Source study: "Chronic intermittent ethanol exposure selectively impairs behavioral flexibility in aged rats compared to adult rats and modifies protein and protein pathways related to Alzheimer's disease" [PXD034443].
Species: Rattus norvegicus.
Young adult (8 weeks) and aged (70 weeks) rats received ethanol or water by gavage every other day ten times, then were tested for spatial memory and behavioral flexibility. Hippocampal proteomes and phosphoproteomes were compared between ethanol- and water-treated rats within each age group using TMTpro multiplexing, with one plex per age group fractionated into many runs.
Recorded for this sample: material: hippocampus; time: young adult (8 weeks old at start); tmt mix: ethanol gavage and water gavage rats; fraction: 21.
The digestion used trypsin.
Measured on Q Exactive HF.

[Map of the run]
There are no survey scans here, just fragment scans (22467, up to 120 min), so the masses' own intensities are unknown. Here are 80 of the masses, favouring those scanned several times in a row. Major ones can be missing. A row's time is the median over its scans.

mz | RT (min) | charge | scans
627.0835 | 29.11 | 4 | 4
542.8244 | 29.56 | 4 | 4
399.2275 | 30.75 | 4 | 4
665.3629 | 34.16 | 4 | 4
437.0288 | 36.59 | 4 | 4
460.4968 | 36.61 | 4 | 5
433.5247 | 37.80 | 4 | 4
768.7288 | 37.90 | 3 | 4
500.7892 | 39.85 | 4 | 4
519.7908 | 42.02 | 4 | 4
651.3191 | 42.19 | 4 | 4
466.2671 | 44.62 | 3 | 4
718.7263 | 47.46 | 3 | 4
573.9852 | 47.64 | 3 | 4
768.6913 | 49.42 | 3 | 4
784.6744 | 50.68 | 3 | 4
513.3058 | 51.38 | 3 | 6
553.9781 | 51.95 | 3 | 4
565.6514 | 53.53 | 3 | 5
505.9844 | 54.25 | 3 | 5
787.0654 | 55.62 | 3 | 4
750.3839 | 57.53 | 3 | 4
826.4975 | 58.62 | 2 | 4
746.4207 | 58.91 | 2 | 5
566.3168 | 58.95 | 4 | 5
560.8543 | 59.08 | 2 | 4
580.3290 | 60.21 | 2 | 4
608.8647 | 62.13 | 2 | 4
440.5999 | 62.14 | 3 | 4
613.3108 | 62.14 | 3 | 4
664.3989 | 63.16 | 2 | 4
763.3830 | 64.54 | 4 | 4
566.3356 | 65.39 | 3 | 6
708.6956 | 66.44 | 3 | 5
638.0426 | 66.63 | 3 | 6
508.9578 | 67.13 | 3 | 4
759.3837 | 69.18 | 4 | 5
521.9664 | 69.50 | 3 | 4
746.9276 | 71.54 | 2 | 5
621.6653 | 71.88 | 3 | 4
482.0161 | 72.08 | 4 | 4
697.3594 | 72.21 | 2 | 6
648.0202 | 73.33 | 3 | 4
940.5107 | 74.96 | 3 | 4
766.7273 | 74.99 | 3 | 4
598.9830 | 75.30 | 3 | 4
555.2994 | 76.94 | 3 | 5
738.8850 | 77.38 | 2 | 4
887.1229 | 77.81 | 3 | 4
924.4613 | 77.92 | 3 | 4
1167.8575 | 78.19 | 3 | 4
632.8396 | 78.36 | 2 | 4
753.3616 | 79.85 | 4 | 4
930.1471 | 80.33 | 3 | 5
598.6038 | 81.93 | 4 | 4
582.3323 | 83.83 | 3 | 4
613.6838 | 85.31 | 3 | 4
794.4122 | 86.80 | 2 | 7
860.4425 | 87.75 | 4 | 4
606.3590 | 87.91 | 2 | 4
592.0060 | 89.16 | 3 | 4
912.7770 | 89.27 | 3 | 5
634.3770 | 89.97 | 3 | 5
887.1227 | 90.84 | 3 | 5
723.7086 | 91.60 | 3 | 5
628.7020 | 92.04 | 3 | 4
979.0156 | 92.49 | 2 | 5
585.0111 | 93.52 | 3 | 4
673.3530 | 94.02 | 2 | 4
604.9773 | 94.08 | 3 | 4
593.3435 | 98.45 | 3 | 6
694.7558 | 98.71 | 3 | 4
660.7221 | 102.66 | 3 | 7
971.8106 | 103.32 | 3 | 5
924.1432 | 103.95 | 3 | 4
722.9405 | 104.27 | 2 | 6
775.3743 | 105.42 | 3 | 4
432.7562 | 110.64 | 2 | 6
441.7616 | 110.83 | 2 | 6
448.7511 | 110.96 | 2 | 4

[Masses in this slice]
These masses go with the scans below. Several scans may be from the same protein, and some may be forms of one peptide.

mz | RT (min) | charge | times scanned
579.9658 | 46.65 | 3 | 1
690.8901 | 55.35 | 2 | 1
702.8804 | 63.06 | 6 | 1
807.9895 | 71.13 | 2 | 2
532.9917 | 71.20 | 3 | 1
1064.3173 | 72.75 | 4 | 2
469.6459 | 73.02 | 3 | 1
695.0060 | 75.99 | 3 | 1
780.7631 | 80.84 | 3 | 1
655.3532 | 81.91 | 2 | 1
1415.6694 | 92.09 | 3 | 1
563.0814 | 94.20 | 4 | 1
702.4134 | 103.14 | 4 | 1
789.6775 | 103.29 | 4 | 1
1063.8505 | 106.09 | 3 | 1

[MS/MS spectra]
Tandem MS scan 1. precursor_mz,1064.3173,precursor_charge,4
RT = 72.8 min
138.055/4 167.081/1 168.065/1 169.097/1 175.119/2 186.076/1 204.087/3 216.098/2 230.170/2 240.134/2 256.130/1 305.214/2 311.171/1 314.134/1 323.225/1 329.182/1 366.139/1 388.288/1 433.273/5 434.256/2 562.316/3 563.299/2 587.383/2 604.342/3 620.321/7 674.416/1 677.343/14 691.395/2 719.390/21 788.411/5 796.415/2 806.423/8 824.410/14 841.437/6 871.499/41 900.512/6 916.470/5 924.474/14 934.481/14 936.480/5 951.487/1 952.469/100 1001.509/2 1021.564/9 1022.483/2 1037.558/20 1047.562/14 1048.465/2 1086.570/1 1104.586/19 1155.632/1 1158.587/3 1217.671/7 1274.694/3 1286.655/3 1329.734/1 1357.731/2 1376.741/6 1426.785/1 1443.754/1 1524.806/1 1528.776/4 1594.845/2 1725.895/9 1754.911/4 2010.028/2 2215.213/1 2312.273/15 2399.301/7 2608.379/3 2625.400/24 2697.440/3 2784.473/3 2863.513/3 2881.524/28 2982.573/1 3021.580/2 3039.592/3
Peak identities: 175.119 y1 | 604.342 y5 | 871.499 y8 | 1528.776 y15 | 434.256 b1 | 563.299 b2 | 620.321 b3 | 719.390 b4 | 806.423 b5 | 934.481 b6 | 1047.562 b7 | 1104.586 b8 | 1217.671 b9 | 1274.694 b10 | 788.411 b5-H2O | 916.470 b6-H2O | 1086.570 b8-H2O | 1357.731 b11-H2O | 691.395 a4 | 256.130 internal-GTP | 311.171 internal-SQL-H2O | 314.134 internal-PES | 329.182 internal-SQL | 587.383 internal-PGK[TMTpro] | 674.416 internal-SPGK[TMTpro] | 900.512 internal-PESPGK[TMTpro] | 305.214 intact tag
Ranked matches:
  [TMTpro]-EEGVSQLGLGTPSAPESPGK[TMTpro]PVSGVQGNDPGISLTQR	90%
From: Tankyrase 1 binding protein 1 (Tnks1bp1, D3ZF26)

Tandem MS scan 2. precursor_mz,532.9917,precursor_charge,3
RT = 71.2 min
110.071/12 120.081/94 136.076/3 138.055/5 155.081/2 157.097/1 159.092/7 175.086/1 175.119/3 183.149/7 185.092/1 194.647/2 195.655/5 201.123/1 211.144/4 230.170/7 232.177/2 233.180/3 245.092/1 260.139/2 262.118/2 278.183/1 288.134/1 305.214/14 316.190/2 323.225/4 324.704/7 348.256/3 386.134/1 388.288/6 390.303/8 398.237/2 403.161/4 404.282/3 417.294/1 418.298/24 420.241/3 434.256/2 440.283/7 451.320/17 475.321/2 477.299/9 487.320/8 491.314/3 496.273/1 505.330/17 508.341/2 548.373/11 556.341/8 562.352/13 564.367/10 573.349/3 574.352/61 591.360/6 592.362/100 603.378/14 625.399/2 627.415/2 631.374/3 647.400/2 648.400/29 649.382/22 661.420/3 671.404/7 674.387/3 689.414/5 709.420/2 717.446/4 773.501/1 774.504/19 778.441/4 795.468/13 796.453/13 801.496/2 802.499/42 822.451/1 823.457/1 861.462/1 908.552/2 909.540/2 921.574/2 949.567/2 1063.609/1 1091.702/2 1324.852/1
Peak identities: 451.320 y1 | 648.400 y3 | 324.704 y3++ | 795.468 y4 | 398.237 y4++ | 908.552 y5 | 418.298 b1 | 505.330 b2 | 592.362 b3 | 689.414 b4 | 802.499 b5 | 949.567 b6 | 1063.609 b7 | 631.374 y3-NH3 | 316.190 y3-NH3++ | 778.441 y4-NH3 | 487.320 b2-H2O | 574.352 b3-H2O | 671.404 b4-H2O | 390.303 a1 | 564.367 a3 | 661.420 a4 | 774.504 a5 | 921.574 a6 | 157.097 internal-SP-CO | 183.149 internal-PL-CO | 185.092 internal-SP | 211.144 internal-PL | 262.118 internal-FN | 120.081 F immonium | 305.214 intact tag
Ranked matches:
  [TMTpro]-ISSPLFNT[Dehydrated]K[TMTpro]	90%
From: UDP-N-acetylglucosamine--peptide N-acetylglucosaminyltransferase 110 kDa subunit (Ogt, P56558)

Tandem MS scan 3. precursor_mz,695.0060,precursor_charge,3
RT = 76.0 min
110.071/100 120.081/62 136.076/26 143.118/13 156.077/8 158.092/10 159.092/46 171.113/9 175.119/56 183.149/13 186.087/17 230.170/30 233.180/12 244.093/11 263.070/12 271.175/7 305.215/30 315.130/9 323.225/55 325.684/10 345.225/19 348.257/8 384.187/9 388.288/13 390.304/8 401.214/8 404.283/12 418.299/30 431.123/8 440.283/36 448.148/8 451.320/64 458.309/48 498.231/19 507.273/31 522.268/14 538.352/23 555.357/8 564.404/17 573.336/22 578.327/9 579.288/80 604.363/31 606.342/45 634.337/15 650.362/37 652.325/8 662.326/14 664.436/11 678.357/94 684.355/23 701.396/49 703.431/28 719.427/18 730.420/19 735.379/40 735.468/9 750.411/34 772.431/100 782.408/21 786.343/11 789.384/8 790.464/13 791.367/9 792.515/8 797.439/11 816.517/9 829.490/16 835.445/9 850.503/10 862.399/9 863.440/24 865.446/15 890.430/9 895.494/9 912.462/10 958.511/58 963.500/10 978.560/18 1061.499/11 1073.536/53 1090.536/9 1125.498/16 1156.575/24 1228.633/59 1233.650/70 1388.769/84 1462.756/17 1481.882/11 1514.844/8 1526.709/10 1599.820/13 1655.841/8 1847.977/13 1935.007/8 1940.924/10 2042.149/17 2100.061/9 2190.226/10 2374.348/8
Peak identities: 175.119 y1 | 345.225 y3 | 458.309 y4 | 573.336 y5 | 701.396 y6 | 772.431 y7 | 958.511 y8 | 1073.536 y9 | 522.268 b2 | 579.288 b3 | 678.357 b4 | 735.379 b5 | 863.440 b6 | 1125.498 b8 | 158.092 y1-NH3 | 271.175 y2-NH3 | 1156.575 y10-CH4SO | 1061.499 b8-CH4SO | 650.362 a4 | 835.445 a6 | 315.130 internal-AQD | 448.148 internal-GQM[Oxidation]D | 159.092 W immonium | 305.215 intact tag
Ranked matches:
  [TMTpro]-GC[Carbamidomethyl]GVGQM[Oxidation]DWAQDLGLR	99%
From: Tankyrase 1 binding protein 1 (Tnks1bp1, D3ZF26)
Probable second peptide in the scan: [TMTpro]-DTYLDTQIVGQTGVIR, 3+, precursor 695.05. Ions: 684.355 b3 | 730.420 y7 | 797.439 b4 | 829.490 y8 | 912.462 b5

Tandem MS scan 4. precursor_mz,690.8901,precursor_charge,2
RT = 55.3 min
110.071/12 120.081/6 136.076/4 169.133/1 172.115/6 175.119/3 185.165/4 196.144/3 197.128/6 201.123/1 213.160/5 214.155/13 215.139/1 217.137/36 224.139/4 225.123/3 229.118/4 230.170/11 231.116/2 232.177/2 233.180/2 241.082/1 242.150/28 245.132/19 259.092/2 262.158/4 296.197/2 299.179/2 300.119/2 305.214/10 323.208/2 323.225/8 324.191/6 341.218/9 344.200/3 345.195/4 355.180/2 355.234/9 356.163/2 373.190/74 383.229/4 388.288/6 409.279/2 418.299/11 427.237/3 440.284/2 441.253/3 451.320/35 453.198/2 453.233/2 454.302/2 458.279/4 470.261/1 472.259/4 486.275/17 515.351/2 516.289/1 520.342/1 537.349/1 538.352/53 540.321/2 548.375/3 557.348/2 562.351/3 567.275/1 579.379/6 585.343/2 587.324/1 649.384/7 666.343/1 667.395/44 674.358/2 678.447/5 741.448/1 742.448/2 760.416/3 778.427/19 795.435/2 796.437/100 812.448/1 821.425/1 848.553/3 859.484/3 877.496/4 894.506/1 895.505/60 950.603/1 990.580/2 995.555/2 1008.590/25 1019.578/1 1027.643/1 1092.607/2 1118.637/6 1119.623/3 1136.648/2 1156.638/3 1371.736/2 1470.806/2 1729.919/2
Peak identities: 451.320 y1 | 538.352 y2 | 667.395 y3 | 796.437 y4 | 895.505 y5 | 1008.590 y6 | 1136.648 y7 | 245.132 b2 | 373.190 b3 | 486.275 b4 | 585.343 b5 | 520.342 y2-H2O | 649.384 y3-H2O | 778.427 y4-H2O | 877.496 y5-H2O | 990.580 y6-H2O | 1118.637 y7-H2O | 1119.623 y7-NH3 | 355.180 b3-H2O | 356.163 b3-NH3 | 217.137 a2 | 345.195 a3 | 458.279 a4 | 557.348 a5 | 185.165 internal-LV-CO | 201.123 internal-VE-CO | 213.160 internal-LV | 214.155 internal-LQ-CO | 229.118 internal-VE | 241.082 internal-EE-H2O | 242.150 internal-LQ | 259.092 internal-EE | 341.218 internal-QLV | 355.234 internal-LQL | 454.302 internal-LQLV | 470.261 internal-QLVE | 305.214 intact tag
Ranked matches:
  MLQLVEESK[TMTpro]	99%
From: Synaptosomal-associated protein 25 (Snap25, P60881)

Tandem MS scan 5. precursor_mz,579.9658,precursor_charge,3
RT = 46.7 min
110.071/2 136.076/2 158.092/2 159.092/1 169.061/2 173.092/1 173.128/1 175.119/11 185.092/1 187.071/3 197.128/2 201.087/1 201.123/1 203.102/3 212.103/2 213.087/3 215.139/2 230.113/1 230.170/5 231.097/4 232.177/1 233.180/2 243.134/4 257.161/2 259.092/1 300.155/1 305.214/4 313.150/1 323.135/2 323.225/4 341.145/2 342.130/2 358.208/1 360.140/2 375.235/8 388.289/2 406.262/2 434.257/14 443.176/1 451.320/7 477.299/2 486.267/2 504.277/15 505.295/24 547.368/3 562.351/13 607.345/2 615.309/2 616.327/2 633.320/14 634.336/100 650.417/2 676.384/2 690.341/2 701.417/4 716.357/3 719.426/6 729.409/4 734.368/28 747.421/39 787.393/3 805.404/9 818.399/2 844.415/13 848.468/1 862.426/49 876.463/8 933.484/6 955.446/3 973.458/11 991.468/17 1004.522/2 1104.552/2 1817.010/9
Peak identities: 175.119 y1 | 375.235 y3 | 504.277 y4 | 633.320 y5 | 734.368 y6 | 805.404 y7 | 862.426 y8 | 991.468 y9 | 1104.552 y10 | 434.257 b1 | 505.295 b2 | 634.336 b3 | 747.421 b4 | 876.463 b5 | 933.484 b6 | 1004.522 b7 | 158.092 y1-NH3 | 257.161 y2-NH3 | 358.208 y3-NH3 | 486.267 y4-H2O | 615.309 y5-H2O | 716.357 y6-H2O | 787.393 y7-H2O | 844.415 y8-H2O | 973.458 y9-H2O | 616.327 b3-H2O | 729.409 b4-H2O | 406.262 a1 | 477.299 a2 | 719.426 a4 | 848.468 a5 | 169.061 internal-EG-H2O | 173.092 internal-AT | 173.128 internal-TV-CO | 187.071 internal-EG | 201.087 internal-AE | 201.123 internal-TV | 203.102 internal-TE-CO | 212.103 internal-GAT-H2O | 213.087 internal-TE-H2O | 215.139 internal-EL-CO | 230.113 internal-GAT | 231.097 internal-TE | 243.134 internal-EL | 259.092 internal-EE | 300.155 internal-LEG | 342.130 internal-TEE-H2O | 360.140 internal-TEE | 305.214 intact tag
Ranked matches:
  [TMTpro]-EAELEGATEETVR	99%
From: Methylthioribose-1-phosphate isomerase (Mri1, Q5HZE4)

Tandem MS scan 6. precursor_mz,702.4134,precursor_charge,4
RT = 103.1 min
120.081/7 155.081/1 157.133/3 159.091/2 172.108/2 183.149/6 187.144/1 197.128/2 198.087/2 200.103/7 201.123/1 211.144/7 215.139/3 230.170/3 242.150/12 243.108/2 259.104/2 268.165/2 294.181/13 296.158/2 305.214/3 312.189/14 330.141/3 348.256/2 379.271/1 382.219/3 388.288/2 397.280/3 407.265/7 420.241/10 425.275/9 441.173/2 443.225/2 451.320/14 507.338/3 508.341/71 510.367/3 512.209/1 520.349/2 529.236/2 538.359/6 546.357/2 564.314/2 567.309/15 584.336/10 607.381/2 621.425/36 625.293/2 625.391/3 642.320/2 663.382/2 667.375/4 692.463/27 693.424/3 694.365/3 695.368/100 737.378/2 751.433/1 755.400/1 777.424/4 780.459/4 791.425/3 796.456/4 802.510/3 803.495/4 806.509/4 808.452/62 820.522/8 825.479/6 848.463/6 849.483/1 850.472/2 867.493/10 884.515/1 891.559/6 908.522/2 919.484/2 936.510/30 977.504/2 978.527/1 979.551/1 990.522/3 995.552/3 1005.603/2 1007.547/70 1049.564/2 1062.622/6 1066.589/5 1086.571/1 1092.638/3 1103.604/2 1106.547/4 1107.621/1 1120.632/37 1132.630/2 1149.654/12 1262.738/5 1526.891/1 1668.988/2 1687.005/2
Peak identities: 451.320 y1 | 508.341 y2 | 621.425 y3 | 692.463 y4 | 820.522 y5 | 891.559 y6 | 1005.603 y7 | 1062.622 y8 | 1149.654 y9 | 1262.738 y10 | 1687.005 y14 | 420.241 b1 | 567.309 b2 | 695.368 b3 | 808.452 b4 | 936.510 b5 | 1007.547 b6 | 1120.632 b7 | 803.495 y5-NH3 | 1132.630 y9-NH3 | 1668.988 y14-H2O | 791.425 b4-NH3 | 919.484 b5-NH3 | 990.522 b6-NH3 | 1103.604 b7-NH3 | 1526.891 b11-H2O | 667.375 a3 | 780.459 a4 | 979.551 a6 | 1092.638 a7 | 172.108 internal-QA-CO | 183.149 internal-LP-CO | 187.144 internal-LT-CO | 197.128 internal-LT-H2O | 200.103 internal-QA | 201.123 internal-LS | 211.144 internal-LP | 215.139 internal-LT | 242.150 internal-QL | 243.108 internal-GNA | 259.104 internal-SGN | 294.181 internal-PLT-H2O | 312.189 internal-PLT | 330.141 internal-SGNA | 425.275 internal-LPLT | 538.359 internal-PLTLL | 625.391 internal-PLTLLS | 120.081 F immonium | 305.214 intact tag
Ranked matches:
  [TMTpro]-DFQLQALPLTLLSGNAQALGK[TMTpro]	99%
From: Diacylglycerol kinase theta (Dgkq, D3ZEY4)

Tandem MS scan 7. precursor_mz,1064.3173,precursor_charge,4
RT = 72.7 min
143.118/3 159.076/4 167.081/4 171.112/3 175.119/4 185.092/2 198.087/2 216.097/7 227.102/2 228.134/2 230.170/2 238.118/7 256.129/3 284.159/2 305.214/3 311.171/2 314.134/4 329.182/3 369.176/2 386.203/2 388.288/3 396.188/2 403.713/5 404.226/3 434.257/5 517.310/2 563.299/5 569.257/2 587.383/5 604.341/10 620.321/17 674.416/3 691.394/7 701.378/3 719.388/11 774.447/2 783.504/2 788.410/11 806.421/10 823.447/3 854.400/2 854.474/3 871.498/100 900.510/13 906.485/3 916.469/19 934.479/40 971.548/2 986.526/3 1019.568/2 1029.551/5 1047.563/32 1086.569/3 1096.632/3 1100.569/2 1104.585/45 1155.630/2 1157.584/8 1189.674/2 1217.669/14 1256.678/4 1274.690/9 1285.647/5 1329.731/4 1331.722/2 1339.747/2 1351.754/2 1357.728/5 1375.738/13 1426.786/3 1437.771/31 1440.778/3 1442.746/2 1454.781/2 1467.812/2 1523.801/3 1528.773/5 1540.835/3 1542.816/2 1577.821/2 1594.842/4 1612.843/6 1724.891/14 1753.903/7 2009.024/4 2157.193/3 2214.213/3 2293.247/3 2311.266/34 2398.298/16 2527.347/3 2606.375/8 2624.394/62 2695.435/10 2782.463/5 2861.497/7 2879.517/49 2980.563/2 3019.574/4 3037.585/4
Same precursor as scan 1 and at about the same time. Recurring here: scan 1's b7, b8, b9, b10, y1, y5, y8 and y15.
Peak identities: 175.119 y1 | 404.226 y3 | 517.310 y4 | 604.341 y5 | 774.447 y7 | 871.498 y8 | 986.526 y9 | 1100.569 y10 | 1157.584 y11 | 1285.647 y12 | 1528.773 y15 | 1724.891 y17 | 2157.193 y18 | 2214.213 y19 | 2311.266 y20 | 2398.298 y21 | 2527.347 y22 | 2624.394 y23 | 2695.435 y24 | 2782.463 y25 | 2879.517 y26 | 2980.563 y27 | 3037.585 y28 | 434.257 b1 | 563.299 b2 | 620.321 b3 | 719.388 b4 | 806.421 b5 | 934.479 b6 | 1047.563 b7 | 1104.585 b8 | 1217.669 b9 | 1274.690 b10 | 1375.738 b11 | 854.474 y8-NH3 | 2293.247 y20-H2O | 2606.375 y23-H2O | 2861.497 y26-H2O | 3019.574 y28-H2O | 701.378 b4-H2O | 788.410 b5-H2O | 916.469 b6-H2O | 1029.551 b7-H2O | 1086.569 b8-H2O | 1256.678 b10-H2O | 1357.728 b11-H2O | 1454.781 b12-H2O | 1612.843 b14-H2O | 1540.835 b26-NH3++ | 691.394 a4 | 906.485 a6 | 1019.568 a7 | 1189.674 a9 | 143.118 internal-LG-CO | 159.076 internal-GT | 167.081 internal-PS-H2O | 171.112 internal-LG | 185.092 internal-PS | 198.087 internal-SQ-H2O | 216.097 internal-SQ | 227.102 internal-PE | 228.134 internal-VQ | 238.118 internal-GTP-H2O | 256.129 internal-GTP | 284.159 internal-PVS | 311.171 internal-SQL-H2O | 314.134 internal-PES | 329.182 internal-SQL | 386.203 internal-SQLG | 569.257 internal-PSAPES | 587.383 internal-PGK[TMTpro] | 674.416 internal-SPGK[TMTpro] | 783.504 internal-PGK[TMTpro]PV | 900.510 internal-PESPGK[TMTpro] | 305.214 intact tag
Ranked matches:
  [TMTpro]-EEGVSQLGLGTPSAPESPGK[TMTpro]PVSGVQGNDPGISLTQR	99%
From: Tankyrase 1 binding protein 1 (Tnks1bp1, D3ZF26)

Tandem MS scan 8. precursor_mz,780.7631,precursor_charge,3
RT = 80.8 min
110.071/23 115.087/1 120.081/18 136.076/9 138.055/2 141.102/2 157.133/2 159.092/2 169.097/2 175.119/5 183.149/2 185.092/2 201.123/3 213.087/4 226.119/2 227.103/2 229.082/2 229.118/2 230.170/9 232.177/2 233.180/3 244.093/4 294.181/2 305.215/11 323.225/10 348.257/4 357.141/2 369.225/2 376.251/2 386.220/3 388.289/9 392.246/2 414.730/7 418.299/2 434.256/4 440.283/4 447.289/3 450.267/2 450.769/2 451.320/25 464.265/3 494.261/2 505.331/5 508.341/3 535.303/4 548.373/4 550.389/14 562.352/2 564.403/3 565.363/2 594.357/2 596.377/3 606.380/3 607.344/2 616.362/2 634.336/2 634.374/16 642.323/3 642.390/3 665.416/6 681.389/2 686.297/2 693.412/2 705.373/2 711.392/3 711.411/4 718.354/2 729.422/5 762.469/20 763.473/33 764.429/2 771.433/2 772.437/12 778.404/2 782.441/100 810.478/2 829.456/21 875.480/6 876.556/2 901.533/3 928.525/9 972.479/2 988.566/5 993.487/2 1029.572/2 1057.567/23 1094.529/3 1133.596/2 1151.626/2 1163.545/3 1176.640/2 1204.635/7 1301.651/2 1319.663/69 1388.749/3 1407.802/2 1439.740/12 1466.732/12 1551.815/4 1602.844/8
Peak identities: 451.320 y1 | 550.389 y2 | 665.416 y3 | 762.469 y4 | 434.256 b1 | 535.303 b2 | 634.374 b3 | 771.433 b4 | 386.220 b4++ | 414.730 b5++ | 464.265 b6++ | 616.362 b3-H2O | 606.380 a3 | 110.071 H immonium | 120.081 F immonium | 305.215 intact tag
Ranked matches:
  [TMTpro]-ETVHGVEFDFIPDVK[TMTpro]	99%
From: Phosphoserine aminotransferase (Psat1, A0A0G2KAC0)

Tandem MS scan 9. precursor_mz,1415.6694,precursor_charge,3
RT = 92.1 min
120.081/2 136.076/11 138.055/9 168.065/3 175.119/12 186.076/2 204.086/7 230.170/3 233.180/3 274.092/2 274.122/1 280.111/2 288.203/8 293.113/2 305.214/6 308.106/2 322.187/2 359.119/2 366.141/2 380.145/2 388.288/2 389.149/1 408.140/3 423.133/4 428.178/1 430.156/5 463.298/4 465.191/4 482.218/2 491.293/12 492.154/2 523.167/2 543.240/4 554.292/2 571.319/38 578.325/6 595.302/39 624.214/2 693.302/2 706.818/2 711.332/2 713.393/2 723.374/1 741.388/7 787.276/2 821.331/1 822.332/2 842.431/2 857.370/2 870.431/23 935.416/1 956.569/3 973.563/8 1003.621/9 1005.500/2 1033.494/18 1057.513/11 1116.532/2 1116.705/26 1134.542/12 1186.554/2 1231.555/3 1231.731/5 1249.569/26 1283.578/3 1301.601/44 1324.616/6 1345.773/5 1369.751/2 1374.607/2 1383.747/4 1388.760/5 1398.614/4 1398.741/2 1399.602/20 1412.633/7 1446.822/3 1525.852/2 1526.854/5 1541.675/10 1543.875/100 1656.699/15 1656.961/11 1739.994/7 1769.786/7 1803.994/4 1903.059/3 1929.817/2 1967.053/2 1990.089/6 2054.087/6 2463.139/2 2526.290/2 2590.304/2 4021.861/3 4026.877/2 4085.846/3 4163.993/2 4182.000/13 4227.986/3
Peak identities: 175.119 y1 | 288.203 y2 | 571.319 y5 | 1003.621 y6 | 1116.705 y7 | 1231.731 y8 | 1345.773 y9 | 1446.822 y10 | 1543.875 y11 | 1656.961 y12 | 1803.994 y13 | 1967.053 y14 | 2054.087 y15 | 491.293 b1 | 578.325 b2 | 741.388 b3 | 870.431 b4 | 1033.494 b5 | 1134.542 b6 | 1249.569 b7 | 1412.633 b8 | 1541.675 b9 | 1656.699 b10 | 1769.786 b11 | 1929.817 b12 | 554.292 y5-NH3 | 1525.852 y11-H2O | 1526.854 y11-NH3 | 1739.994 y13-CH4SO | 1903.059 y14-CH4SO | 1990.089 y15-CH4SO | 723.374 b3-H2O | 1116.532 b6-H2O | 1231.555 b7-H2O | 463.298 a1 | 713.393 a3 | 842.431 a4 | 1005.500 a5 | 274.122 internal-LC[Carbamidomethyl] | 280.111 internal-C[Carbamidomethyl]F-CO | 293.113 internal-YE | 308.106 internal-C[Carbamidomethyl]F | 380.145 internal-SYE | 389.149 internal-DLC[Carbamidomethyl] | 408.140 internal-DYE | 423.133 internal-C[Carbamidomethyl]FD | 428.178 internal-PTND | 523.167 internal-DYED | 973.563 internal-PTNDLK[TMTpro] | 120.081 F immonium | 136.076 Y immonium | 305.214 intact tag
Ranked matches:
  [TMTpro]-WSYEYTDYEDLC[Carbamidomethyl]FDSYM[Oxidation]IPTNDLK[TMTpro]PGELR	99%
From: Cytochrome c oxidase subunit 2 (Mt-co2, Q5UAJ6)

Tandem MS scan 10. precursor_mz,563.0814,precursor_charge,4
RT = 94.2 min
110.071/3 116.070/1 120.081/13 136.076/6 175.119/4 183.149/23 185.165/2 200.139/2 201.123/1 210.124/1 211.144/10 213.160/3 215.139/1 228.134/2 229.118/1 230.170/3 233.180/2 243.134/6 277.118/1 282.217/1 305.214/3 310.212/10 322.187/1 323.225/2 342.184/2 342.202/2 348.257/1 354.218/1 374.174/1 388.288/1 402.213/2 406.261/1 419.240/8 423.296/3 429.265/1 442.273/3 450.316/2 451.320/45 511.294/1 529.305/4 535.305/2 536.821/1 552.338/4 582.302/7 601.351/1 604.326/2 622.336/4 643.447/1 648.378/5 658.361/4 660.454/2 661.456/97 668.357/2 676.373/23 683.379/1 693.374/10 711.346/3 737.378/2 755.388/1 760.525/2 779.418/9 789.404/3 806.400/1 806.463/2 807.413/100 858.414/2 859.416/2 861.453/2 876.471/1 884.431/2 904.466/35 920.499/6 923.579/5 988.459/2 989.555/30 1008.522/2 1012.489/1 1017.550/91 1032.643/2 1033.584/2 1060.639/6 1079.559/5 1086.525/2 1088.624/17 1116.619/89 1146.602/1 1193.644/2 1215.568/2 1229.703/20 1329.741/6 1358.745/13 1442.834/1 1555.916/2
Peak identities: 451.320 y1 | 661.456 y3 | 760.525 y4 | 442.273 b1 | 529.305 b2 | 676.373 b3 | 807.413 b4 | 904.466 b5 | 1017.550 b6 | 1116.619 b7 | 1229.703 b8 | 1358.745 b9 | 643.447 y3-H2O | 1555.916 y11-H2O | 511.294 b2-H2O | 658.361 b3-H2O | 789.404 b4-H2O | 648.378 a3 | 779.418 a4 | 876.471 a5 | 989.555 a6 | 1088.624 a7 | 183.149 internal-PI-CO | 185.165 internal-IV-CO | 211.144 internal-PI | 213.160 internal-IV | 215.139 internal-LE-CO | 243.134 internal-LE | 310.212 internal-PIV | 342.184 internal-MPI | 342.202 internal-VLE | 374.174 internal-LEM | 423.296 internal-PIVL | 552.338 internal-PIVLE | 683.379 internal-PIVLEM | 110.071 H immonium | 120.081 F immonium | 305.214 intact tag
Ranked matches:
  [TMTpro]-HSFMPIVLEMVPLK[TMTpro]	99%
From: Cytochrome c oxidase subunit 2 (Mt-co2, Q5UAJ6)

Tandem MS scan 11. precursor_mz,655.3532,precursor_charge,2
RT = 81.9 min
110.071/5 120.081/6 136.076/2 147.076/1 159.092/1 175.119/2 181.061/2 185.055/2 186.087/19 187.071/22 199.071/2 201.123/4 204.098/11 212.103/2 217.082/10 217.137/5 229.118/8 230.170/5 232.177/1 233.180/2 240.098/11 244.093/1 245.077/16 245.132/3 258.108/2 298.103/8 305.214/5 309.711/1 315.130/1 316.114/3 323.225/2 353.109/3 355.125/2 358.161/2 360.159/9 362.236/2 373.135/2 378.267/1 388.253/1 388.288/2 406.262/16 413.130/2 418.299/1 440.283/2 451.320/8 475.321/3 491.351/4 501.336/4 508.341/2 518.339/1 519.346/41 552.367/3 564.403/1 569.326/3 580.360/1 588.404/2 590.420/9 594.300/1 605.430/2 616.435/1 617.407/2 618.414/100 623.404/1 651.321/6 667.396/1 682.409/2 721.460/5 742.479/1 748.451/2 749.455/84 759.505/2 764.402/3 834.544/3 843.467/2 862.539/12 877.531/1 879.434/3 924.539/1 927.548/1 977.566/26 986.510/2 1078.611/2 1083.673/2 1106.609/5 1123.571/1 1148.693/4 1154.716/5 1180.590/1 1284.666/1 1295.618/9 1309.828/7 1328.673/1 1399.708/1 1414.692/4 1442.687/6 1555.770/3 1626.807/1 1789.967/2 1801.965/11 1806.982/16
Peak identities: 204.098 y2 | 406.262 b1 | 519.346 b2 | 618.414 b3 | 749.455 b4 | 862.539 b5 | 977.566 b6 | 1106.609 b7 | 186.087 y2-H2O | 187.071 y2-NH3 | 315.130 y3-H2O | 316.114 y3-NH3 | 501.336 b2-H2O | 378.267 a1 | 491.351 a2 | 590.420 a3 | 721.460 a4 | 834.544 a5 | 1078.611 a7 | 201.123 internal-LD-CO | 217.082 internal-DE-CO | 217.137 internal-ML-CO | 229.118 internal-LD | 240.098 internal-EQ-H2O | 245.077 internal-DE | 245.132 internal-ML | 258.108 internal-EQ | 355.125 internal-DEQ-H2O | 358.161 internal-LDE | 360.159 internal-MLD | 373.135 internal-DEQ | 305.214 intact tag
Ranked matches:
  [TMTpro]-TLVMLDEQG	99%
From: Synaptosomal-associated protein 25 (Snap25, P60881)

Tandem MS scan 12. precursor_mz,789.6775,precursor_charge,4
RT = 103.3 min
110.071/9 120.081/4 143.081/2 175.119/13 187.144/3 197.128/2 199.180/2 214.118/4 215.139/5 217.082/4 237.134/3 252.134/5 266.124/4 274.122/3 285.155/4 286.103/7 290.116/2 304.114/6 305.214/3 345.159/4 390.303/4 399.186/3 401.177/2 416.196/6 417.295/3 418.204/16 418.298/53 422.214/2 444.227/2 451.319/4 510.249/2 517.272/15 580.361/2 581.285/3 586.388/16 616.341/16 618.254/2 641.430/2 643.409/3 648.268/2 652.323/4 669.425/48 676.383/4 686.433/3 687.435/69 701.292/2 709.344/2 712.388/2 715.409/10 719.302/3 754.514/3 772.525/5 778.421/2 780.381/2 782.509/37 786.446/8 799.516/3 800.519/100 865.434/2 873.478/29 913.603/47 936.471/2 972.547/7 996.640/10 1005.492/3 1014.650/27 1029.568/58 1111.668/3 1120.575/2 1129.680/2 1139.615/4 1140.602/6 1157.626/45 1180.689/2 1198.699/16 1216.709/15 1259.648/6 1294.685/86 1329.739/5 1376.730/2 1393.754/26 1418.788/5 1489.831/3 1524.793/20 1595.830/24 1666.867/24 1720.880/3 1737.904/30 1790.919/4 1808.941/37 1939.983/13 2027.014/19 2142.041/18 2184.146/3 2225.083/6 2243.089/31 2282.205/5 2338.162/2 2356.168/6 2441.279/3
Peak identities: 175.119 y1 | 418.204 y4 | 517.272 y5 | 616.341 y6 | 715.409 y7 | 786.446 y8 | 873.478 y9 | 972.547 y10 | 1029.568 y11 | 1157.626 y12 | 1294.685 y13 | 1393.754 y14 | 1524.793 y15 | 1595.830 y16 | 1666.867 y17 | 1737.904 y18 | 1808.941 y19 | 1939.983 y20 | 2027.014 y21 | 2142.041 y22 | 2243.089 y23 | 2356.168 y24 | 418.298 b1 | 586.388 b3 | 687.435 b4 | 800.519 b5 | 913.603 b6 | 1014.650 b7 | 1129.680 b8 | 1216.709 b9 | 1418.788 b11 | 1489.831 b12 | 2184.146 b19 | 2441.279 b22 | 401.177 y4-NH3 | 1139.615 y12-H2O | 1140.602 y12-NH3 | 1376.730 y14-NH3 | 1720.880 y18-NH3 | 1790.919 y19-H2O | 1005.492 y21-NH3++ | 2225.083 y23-H2O | 2338.162 y24-H2O | 669.425 b4-H2O | 782.509 b5-H2O | 996.640 b7-H2O | 1111.668 b8-H2O | 1198.699 b9-H2O | 1329.739 b10-H2O | 390.303 a1 | 772.525 a5 | 143.081 internal-AA | 187.144 internal-TL-CO | 197.128 internal-TL-H2O | 214.118 internal-AAA | 215.139 internal-TL | 217.082 internal-TD | 237.134 internal-VH | 266.124 internal-HQ | 274.122 internal-MAA | 285.155 internal-QGV | 286.103 internal-TDS-H2O | 290.116 internal-SMA | 304.114 internal-TDS | 345.159 internal-MAAA | 422.214 internal-VHQG | 110.071 H immonium | 305.214 intact tag
Ranked matches:
  [TMTpro]-IPATLITDSMAAAAMVHQGVSAVVVGADR	99%
From: Methylthioribose-1-phosphate isomerase (Mri1, Q5HZE4)

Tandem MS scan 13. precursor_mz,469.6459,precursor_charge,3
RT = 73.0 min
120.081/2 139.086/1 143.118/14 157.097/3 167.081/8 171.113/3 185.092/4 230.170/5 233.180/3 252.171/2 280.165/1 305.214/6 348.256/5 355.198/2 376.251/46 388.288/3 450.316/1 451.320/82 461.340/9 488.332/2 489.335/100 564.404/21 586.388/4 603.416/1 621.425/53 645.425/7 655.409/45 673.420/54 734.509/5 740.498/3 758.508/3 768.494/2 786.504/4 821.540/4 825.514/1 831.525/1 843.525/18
Peak identities: 451.320 y1 | 564.404 y2 | 621.425 y3 | 734.509 y4 | 821.540 y5 | 376.251 b1 | 489.335 b2 | 586.388 b3 | 673.420 b4 | 786.504 b5 | 843.525 b6 | 603.416 y3-H2O | 655.409 b4-H2O | 768.494 b5-H2O | 825.514 b6-H2O | 348.256 a1 | 461.340 a2 | 645.425 a4 | 758.508 a5 | 143.118 internal-LG-CO | 157.097 internal-PS-CO | 167.081 internal-PS-H2O | 171.113 internal-LG | 185.092 internal-PS | 355.198 internal-PSLG | 305.214 intact tag
Ranked matches:
  [TMTpro]-AIPSLGLK[TMTpro]	99%
From: Cytochrome c oxidase subunit 2 (Mt-co2, Q5UAJ6)

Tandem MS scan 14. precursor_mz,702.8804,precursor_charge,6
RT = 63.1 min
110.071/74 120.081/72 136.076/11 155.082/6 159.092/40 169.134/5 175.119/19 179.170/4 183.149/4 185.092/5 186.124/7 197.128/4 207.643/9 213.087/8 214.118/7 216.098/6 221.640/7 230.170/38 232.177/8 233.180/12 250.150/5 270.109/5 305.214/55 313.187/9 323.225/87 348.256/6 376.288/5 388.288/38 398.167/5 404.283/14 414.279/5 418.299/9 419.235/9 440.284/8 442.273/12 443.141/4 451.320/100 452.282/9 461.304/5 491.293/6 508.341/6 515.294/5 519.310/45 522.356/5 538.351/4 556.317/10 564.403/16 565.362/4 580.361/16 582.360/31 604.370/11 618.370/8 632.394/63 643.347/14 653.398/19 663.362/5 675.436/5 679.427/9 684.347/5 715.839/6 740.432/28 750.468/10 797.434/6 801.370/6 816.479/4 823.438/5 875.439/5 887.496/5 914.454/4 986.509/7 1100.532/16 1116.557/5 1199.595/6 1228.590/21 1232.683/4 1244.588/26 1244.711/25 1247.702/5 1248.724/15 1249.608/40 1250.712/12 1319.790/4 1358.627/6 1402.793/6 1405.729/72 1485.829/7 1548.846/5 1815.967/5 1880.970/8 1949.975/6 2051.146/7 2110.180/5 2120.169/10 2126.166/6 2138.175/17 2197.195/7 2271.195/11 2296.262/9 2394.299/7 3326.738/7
Peak identities: none made
Ranked matches: unassigned

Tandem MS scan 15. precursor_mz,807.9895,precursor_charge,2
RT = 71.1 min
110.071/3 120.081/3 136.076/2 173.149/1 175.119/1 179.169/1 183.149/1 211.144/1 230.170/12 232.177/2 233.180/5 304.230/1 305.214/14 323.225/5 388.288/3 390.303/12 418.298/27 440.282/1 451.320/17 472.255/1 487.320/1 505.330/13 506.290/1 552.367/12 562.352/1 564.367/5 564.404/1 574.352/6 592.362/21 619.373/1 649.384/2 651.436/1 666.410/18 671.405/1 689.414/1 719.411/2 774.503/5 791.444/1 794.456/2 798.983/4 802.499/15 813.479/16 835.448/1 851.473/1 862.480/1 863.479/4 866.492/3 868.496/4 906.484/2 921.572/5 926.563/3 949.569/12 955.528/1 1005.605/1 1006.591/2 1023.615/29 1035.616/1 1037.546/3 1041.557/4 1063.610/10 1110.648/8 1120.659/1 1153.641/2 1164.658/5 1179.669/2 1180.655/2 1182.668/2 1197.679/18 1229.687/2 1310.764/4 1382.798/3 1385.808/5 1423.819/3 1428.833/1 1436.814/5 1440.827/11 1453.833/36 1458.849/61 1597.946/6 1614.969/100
Relative to scan 2, the neutral mass is about 18.01 Da heavier. Recurring here: that scan's b1, b2, b3, b4, b5, b6, b7 and y1. Shifted by that mass: that scan's y3 to 666.410, y4 to 813.479, y5 to 926.563.
Peak identities: 451.320 y1 | 552.367 y2 | 666.410 y3 | 813.479 y4 | 926.563 y5 | 1023.615 y6 | 1110.648 y7 | 1197.679 y8 | 418.298 b1 | 505.330 b2 | 592.362 b3 | 689.414 b4 | 802.499 b5 | 949.569 b6 | 1063.610 b7 | 1164.658 b8 | 649.384 y3-NH3 | 1005.605 y6-H2O | 1006.591 y6-NH3 | 1179.669 y8-H2O | 1180.655 y8-NH3 | 487.320 b2-H2O | 574.352 b3-H2O | 671.405 b4-H2O | 390.303 a1 | 564.367 a3 | 774.503 a5 | 921.572 a6 | 1035.616 a7 | 798.983 precursor-H2O++ | 1614.969 precursor | 183.149 internal-PL-CO | 211.144 internal-PL | 472.255 internal-PLFN | 120.081 F immonium | 305.214 intact tag
Ranked matches:
  [TMTpro]-ISSPLFNTK[TMTpro]	99%
From: UDP-N-acetylglucosamine--peptide N-acetylglucosaminyltransferase 110 kDa subunit (Ogt, P56558)

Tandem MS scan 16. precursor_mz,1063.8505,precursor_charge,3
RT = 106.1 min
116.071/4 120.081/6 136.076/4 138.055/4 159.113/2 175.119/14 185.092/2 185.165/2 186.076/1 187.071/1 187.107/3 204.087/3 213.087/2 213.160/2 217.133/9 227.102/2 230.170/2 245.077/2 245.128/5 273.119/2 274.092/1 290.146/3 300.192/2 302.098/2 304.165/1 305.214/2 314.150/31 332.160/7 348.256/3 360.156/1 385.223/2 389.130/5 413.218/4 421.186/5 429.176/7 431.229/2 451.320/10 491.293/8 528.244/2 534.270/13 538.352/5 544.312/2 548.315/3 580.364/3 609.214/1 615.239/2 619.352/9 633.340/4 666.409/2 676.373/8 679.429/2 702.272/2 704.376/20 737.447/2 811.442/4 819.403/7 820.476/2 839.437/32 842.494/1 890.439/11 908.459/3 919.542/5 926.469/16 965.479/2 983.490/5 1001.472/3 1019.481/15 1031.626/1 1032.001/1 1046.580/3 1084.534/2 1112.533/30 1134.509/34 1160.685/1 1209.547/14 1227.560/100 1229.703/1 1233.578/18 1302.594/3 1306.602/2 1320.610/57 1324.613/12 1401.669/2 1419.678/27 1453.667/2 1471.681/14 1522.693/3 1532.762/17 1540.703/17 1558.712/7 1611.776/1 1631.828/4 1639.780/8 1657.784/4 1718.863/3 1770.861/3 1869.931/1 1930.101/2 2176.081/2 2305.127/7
Peak identities: 175.119 y1 | 290.146 y2 | 421.186 y3 | 534.270 y4 | 633.340 y5 | 704.376 y6 | 819.403 y7 | 890.439 y8 | 1019.481 y9 | 1134.509 y10 | 1233.578 y11 | 1320.610 y12 | 1419.678 y13 | 1532.762 y14 | 1631.828 y15 | 1718.863 y16 | 491.293 b1 | 548.315 b2 | 619.352 b3 | 676.373 b4 | 839.437 b5 | 926.469 b6 | 983.490 b7 | 1112.533 b8 | 1227.560 b9 | 1324.613 b10 | 1471.681 b11 | 1558.712 b12 | 1657.784 b13 | 1770.861 b14 | 1869.931 b15 | 273.119 y2-NH3 | 1001.472 y9-H2O | 1302.594 y12-H2O | 1401.669 y13-H2O | 908.459 b6-H2O | 965.479 b7-H2O | 1209.547 b9-H2O | 1306.602 b10-H2O | 1453.667 b11-H2O | 1540.703 b12-H2O | 1639.780 b13-H2O | 811.442 a5 | 1084.534 a8 | 159.113 internal-SV-CO | 185.092 internal-DP-CO | 185.165 internal-VL-CO | 187.071 internal-GE | 187.107 internal-SV | 213.087 internal-DP | 213.160 internal-VL | 217.133 internal-PF-CO | 245.077 internal-ED | 245.128 internal-PF | 300.192 internal-SVL | 302.098 internal-GED | 314.150 internal-PFS-H2O | 332.160 internal-PFS | 360.156 internal-DPF | 389.130 internal-SGED | 431.229 internal-PFSV | 544.312 internal-PFSVL | 120.081 F immonium | 136.076 Y immonium | 305.214 intact tag
Ranked matches:
  [TMTpro]-WGAGYSGEDPFSVLVSVDEADAVLMDR	99%
From: Diacylglycerol kinase theta (Dgkq, D3ZEY4)

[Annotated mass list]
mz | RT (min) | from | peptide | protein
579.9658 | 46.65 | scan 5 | [TMTpro]-EAELEGATEETVR | Mri1
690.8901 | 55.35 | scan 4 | MLQLVEESK[TMTpro] | Snap25
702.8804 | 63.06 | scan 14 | unknown | -
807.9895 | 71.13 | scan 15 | [TMTpro]-ISSPLFNTK[TMTpro] | Ogt
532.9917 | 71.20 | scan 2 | [TMTpro]-ISSPLFNT[Dehydrated]K[TMTpro] | Ogt
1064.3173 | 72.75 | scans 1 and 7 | [TMTpro]-EEGVSQLGLGTPSAPESPGK[TMTpro]PVSGVQGNDPGISLTQR | Tnks1bp1
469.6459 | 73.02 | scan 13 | [TMTpro]-AIPSLGLK[TMTpro] | Mt-co2
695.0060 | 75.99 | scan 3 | [TMTpro]-GC[Carbamidomethyl]GVGQM[Oxidation]DWAQDLGLR | Tnks1bp1
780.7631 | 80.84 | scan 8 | [TMTpro]-ETVHGVEFDFIPDVK[TMTpro] | Psat1
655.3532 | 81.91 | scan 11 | [TMTpro]-TLVMLDEQG | Snap25
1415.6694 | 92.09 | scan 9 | [TMTpro]-WSYEYTDYEDLC[Carbamidomethyl]FDSYM[Oxidation]IPTNDLK[TMTpro]PGELR | Mt-co2
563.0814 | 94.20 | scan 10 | [TMTpro]-HSFMPIVLEMVPLK[TMTpro] | Mt-co2
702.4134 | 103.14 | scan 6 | [TMTpro]-DFQLQALPLTLLSGNAQALGK[TMTpro] | Dgkq
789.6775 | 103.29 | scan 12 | [TMTpro]-IPATLITDSMAAAAMVHQGVSAVVVGADR | Mri1
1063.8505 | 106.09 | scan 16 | [TMTpro]-WGAGYSGEDPFSVLVSVDEADAVLMDR | Dgkq

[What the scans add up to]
- Scans 1, 3 and 7: 2 peptides of Tankyrase 1 binding protein 1 (Tnks1bp1, D3ZF26). These scans cover residues 517-553 and 1311-1326 of its 1705 residues.
- Scans 4 and 11: 2 peptides of Synaptosomal-associated protein 25 (Snap25, P60881). These scans cover residues 32-40 and 46-54 of its 206 residues.
- Scans 5 and 12: 2 peptides of Methylthioribose-1-phosphate isomerase (Mri1, Q5HZE4). These scans cover residues 110-122 and 221-249 of its 369 residues.
- Scans 6 and 16: 2 peptides of Diacylglycerol kinase theta (Dgkq, D3ZEY4). These scans cover residues 340-360 and 683-709 of its 937 residues.
- Scans 9, 10 and 13: 3 peptides of Cytochrome c oxidase subunit 2 (Mt-co2, Q5UAJ6). These scans cover residues 106-134, 164-171 and 204-217 of its 227 residues.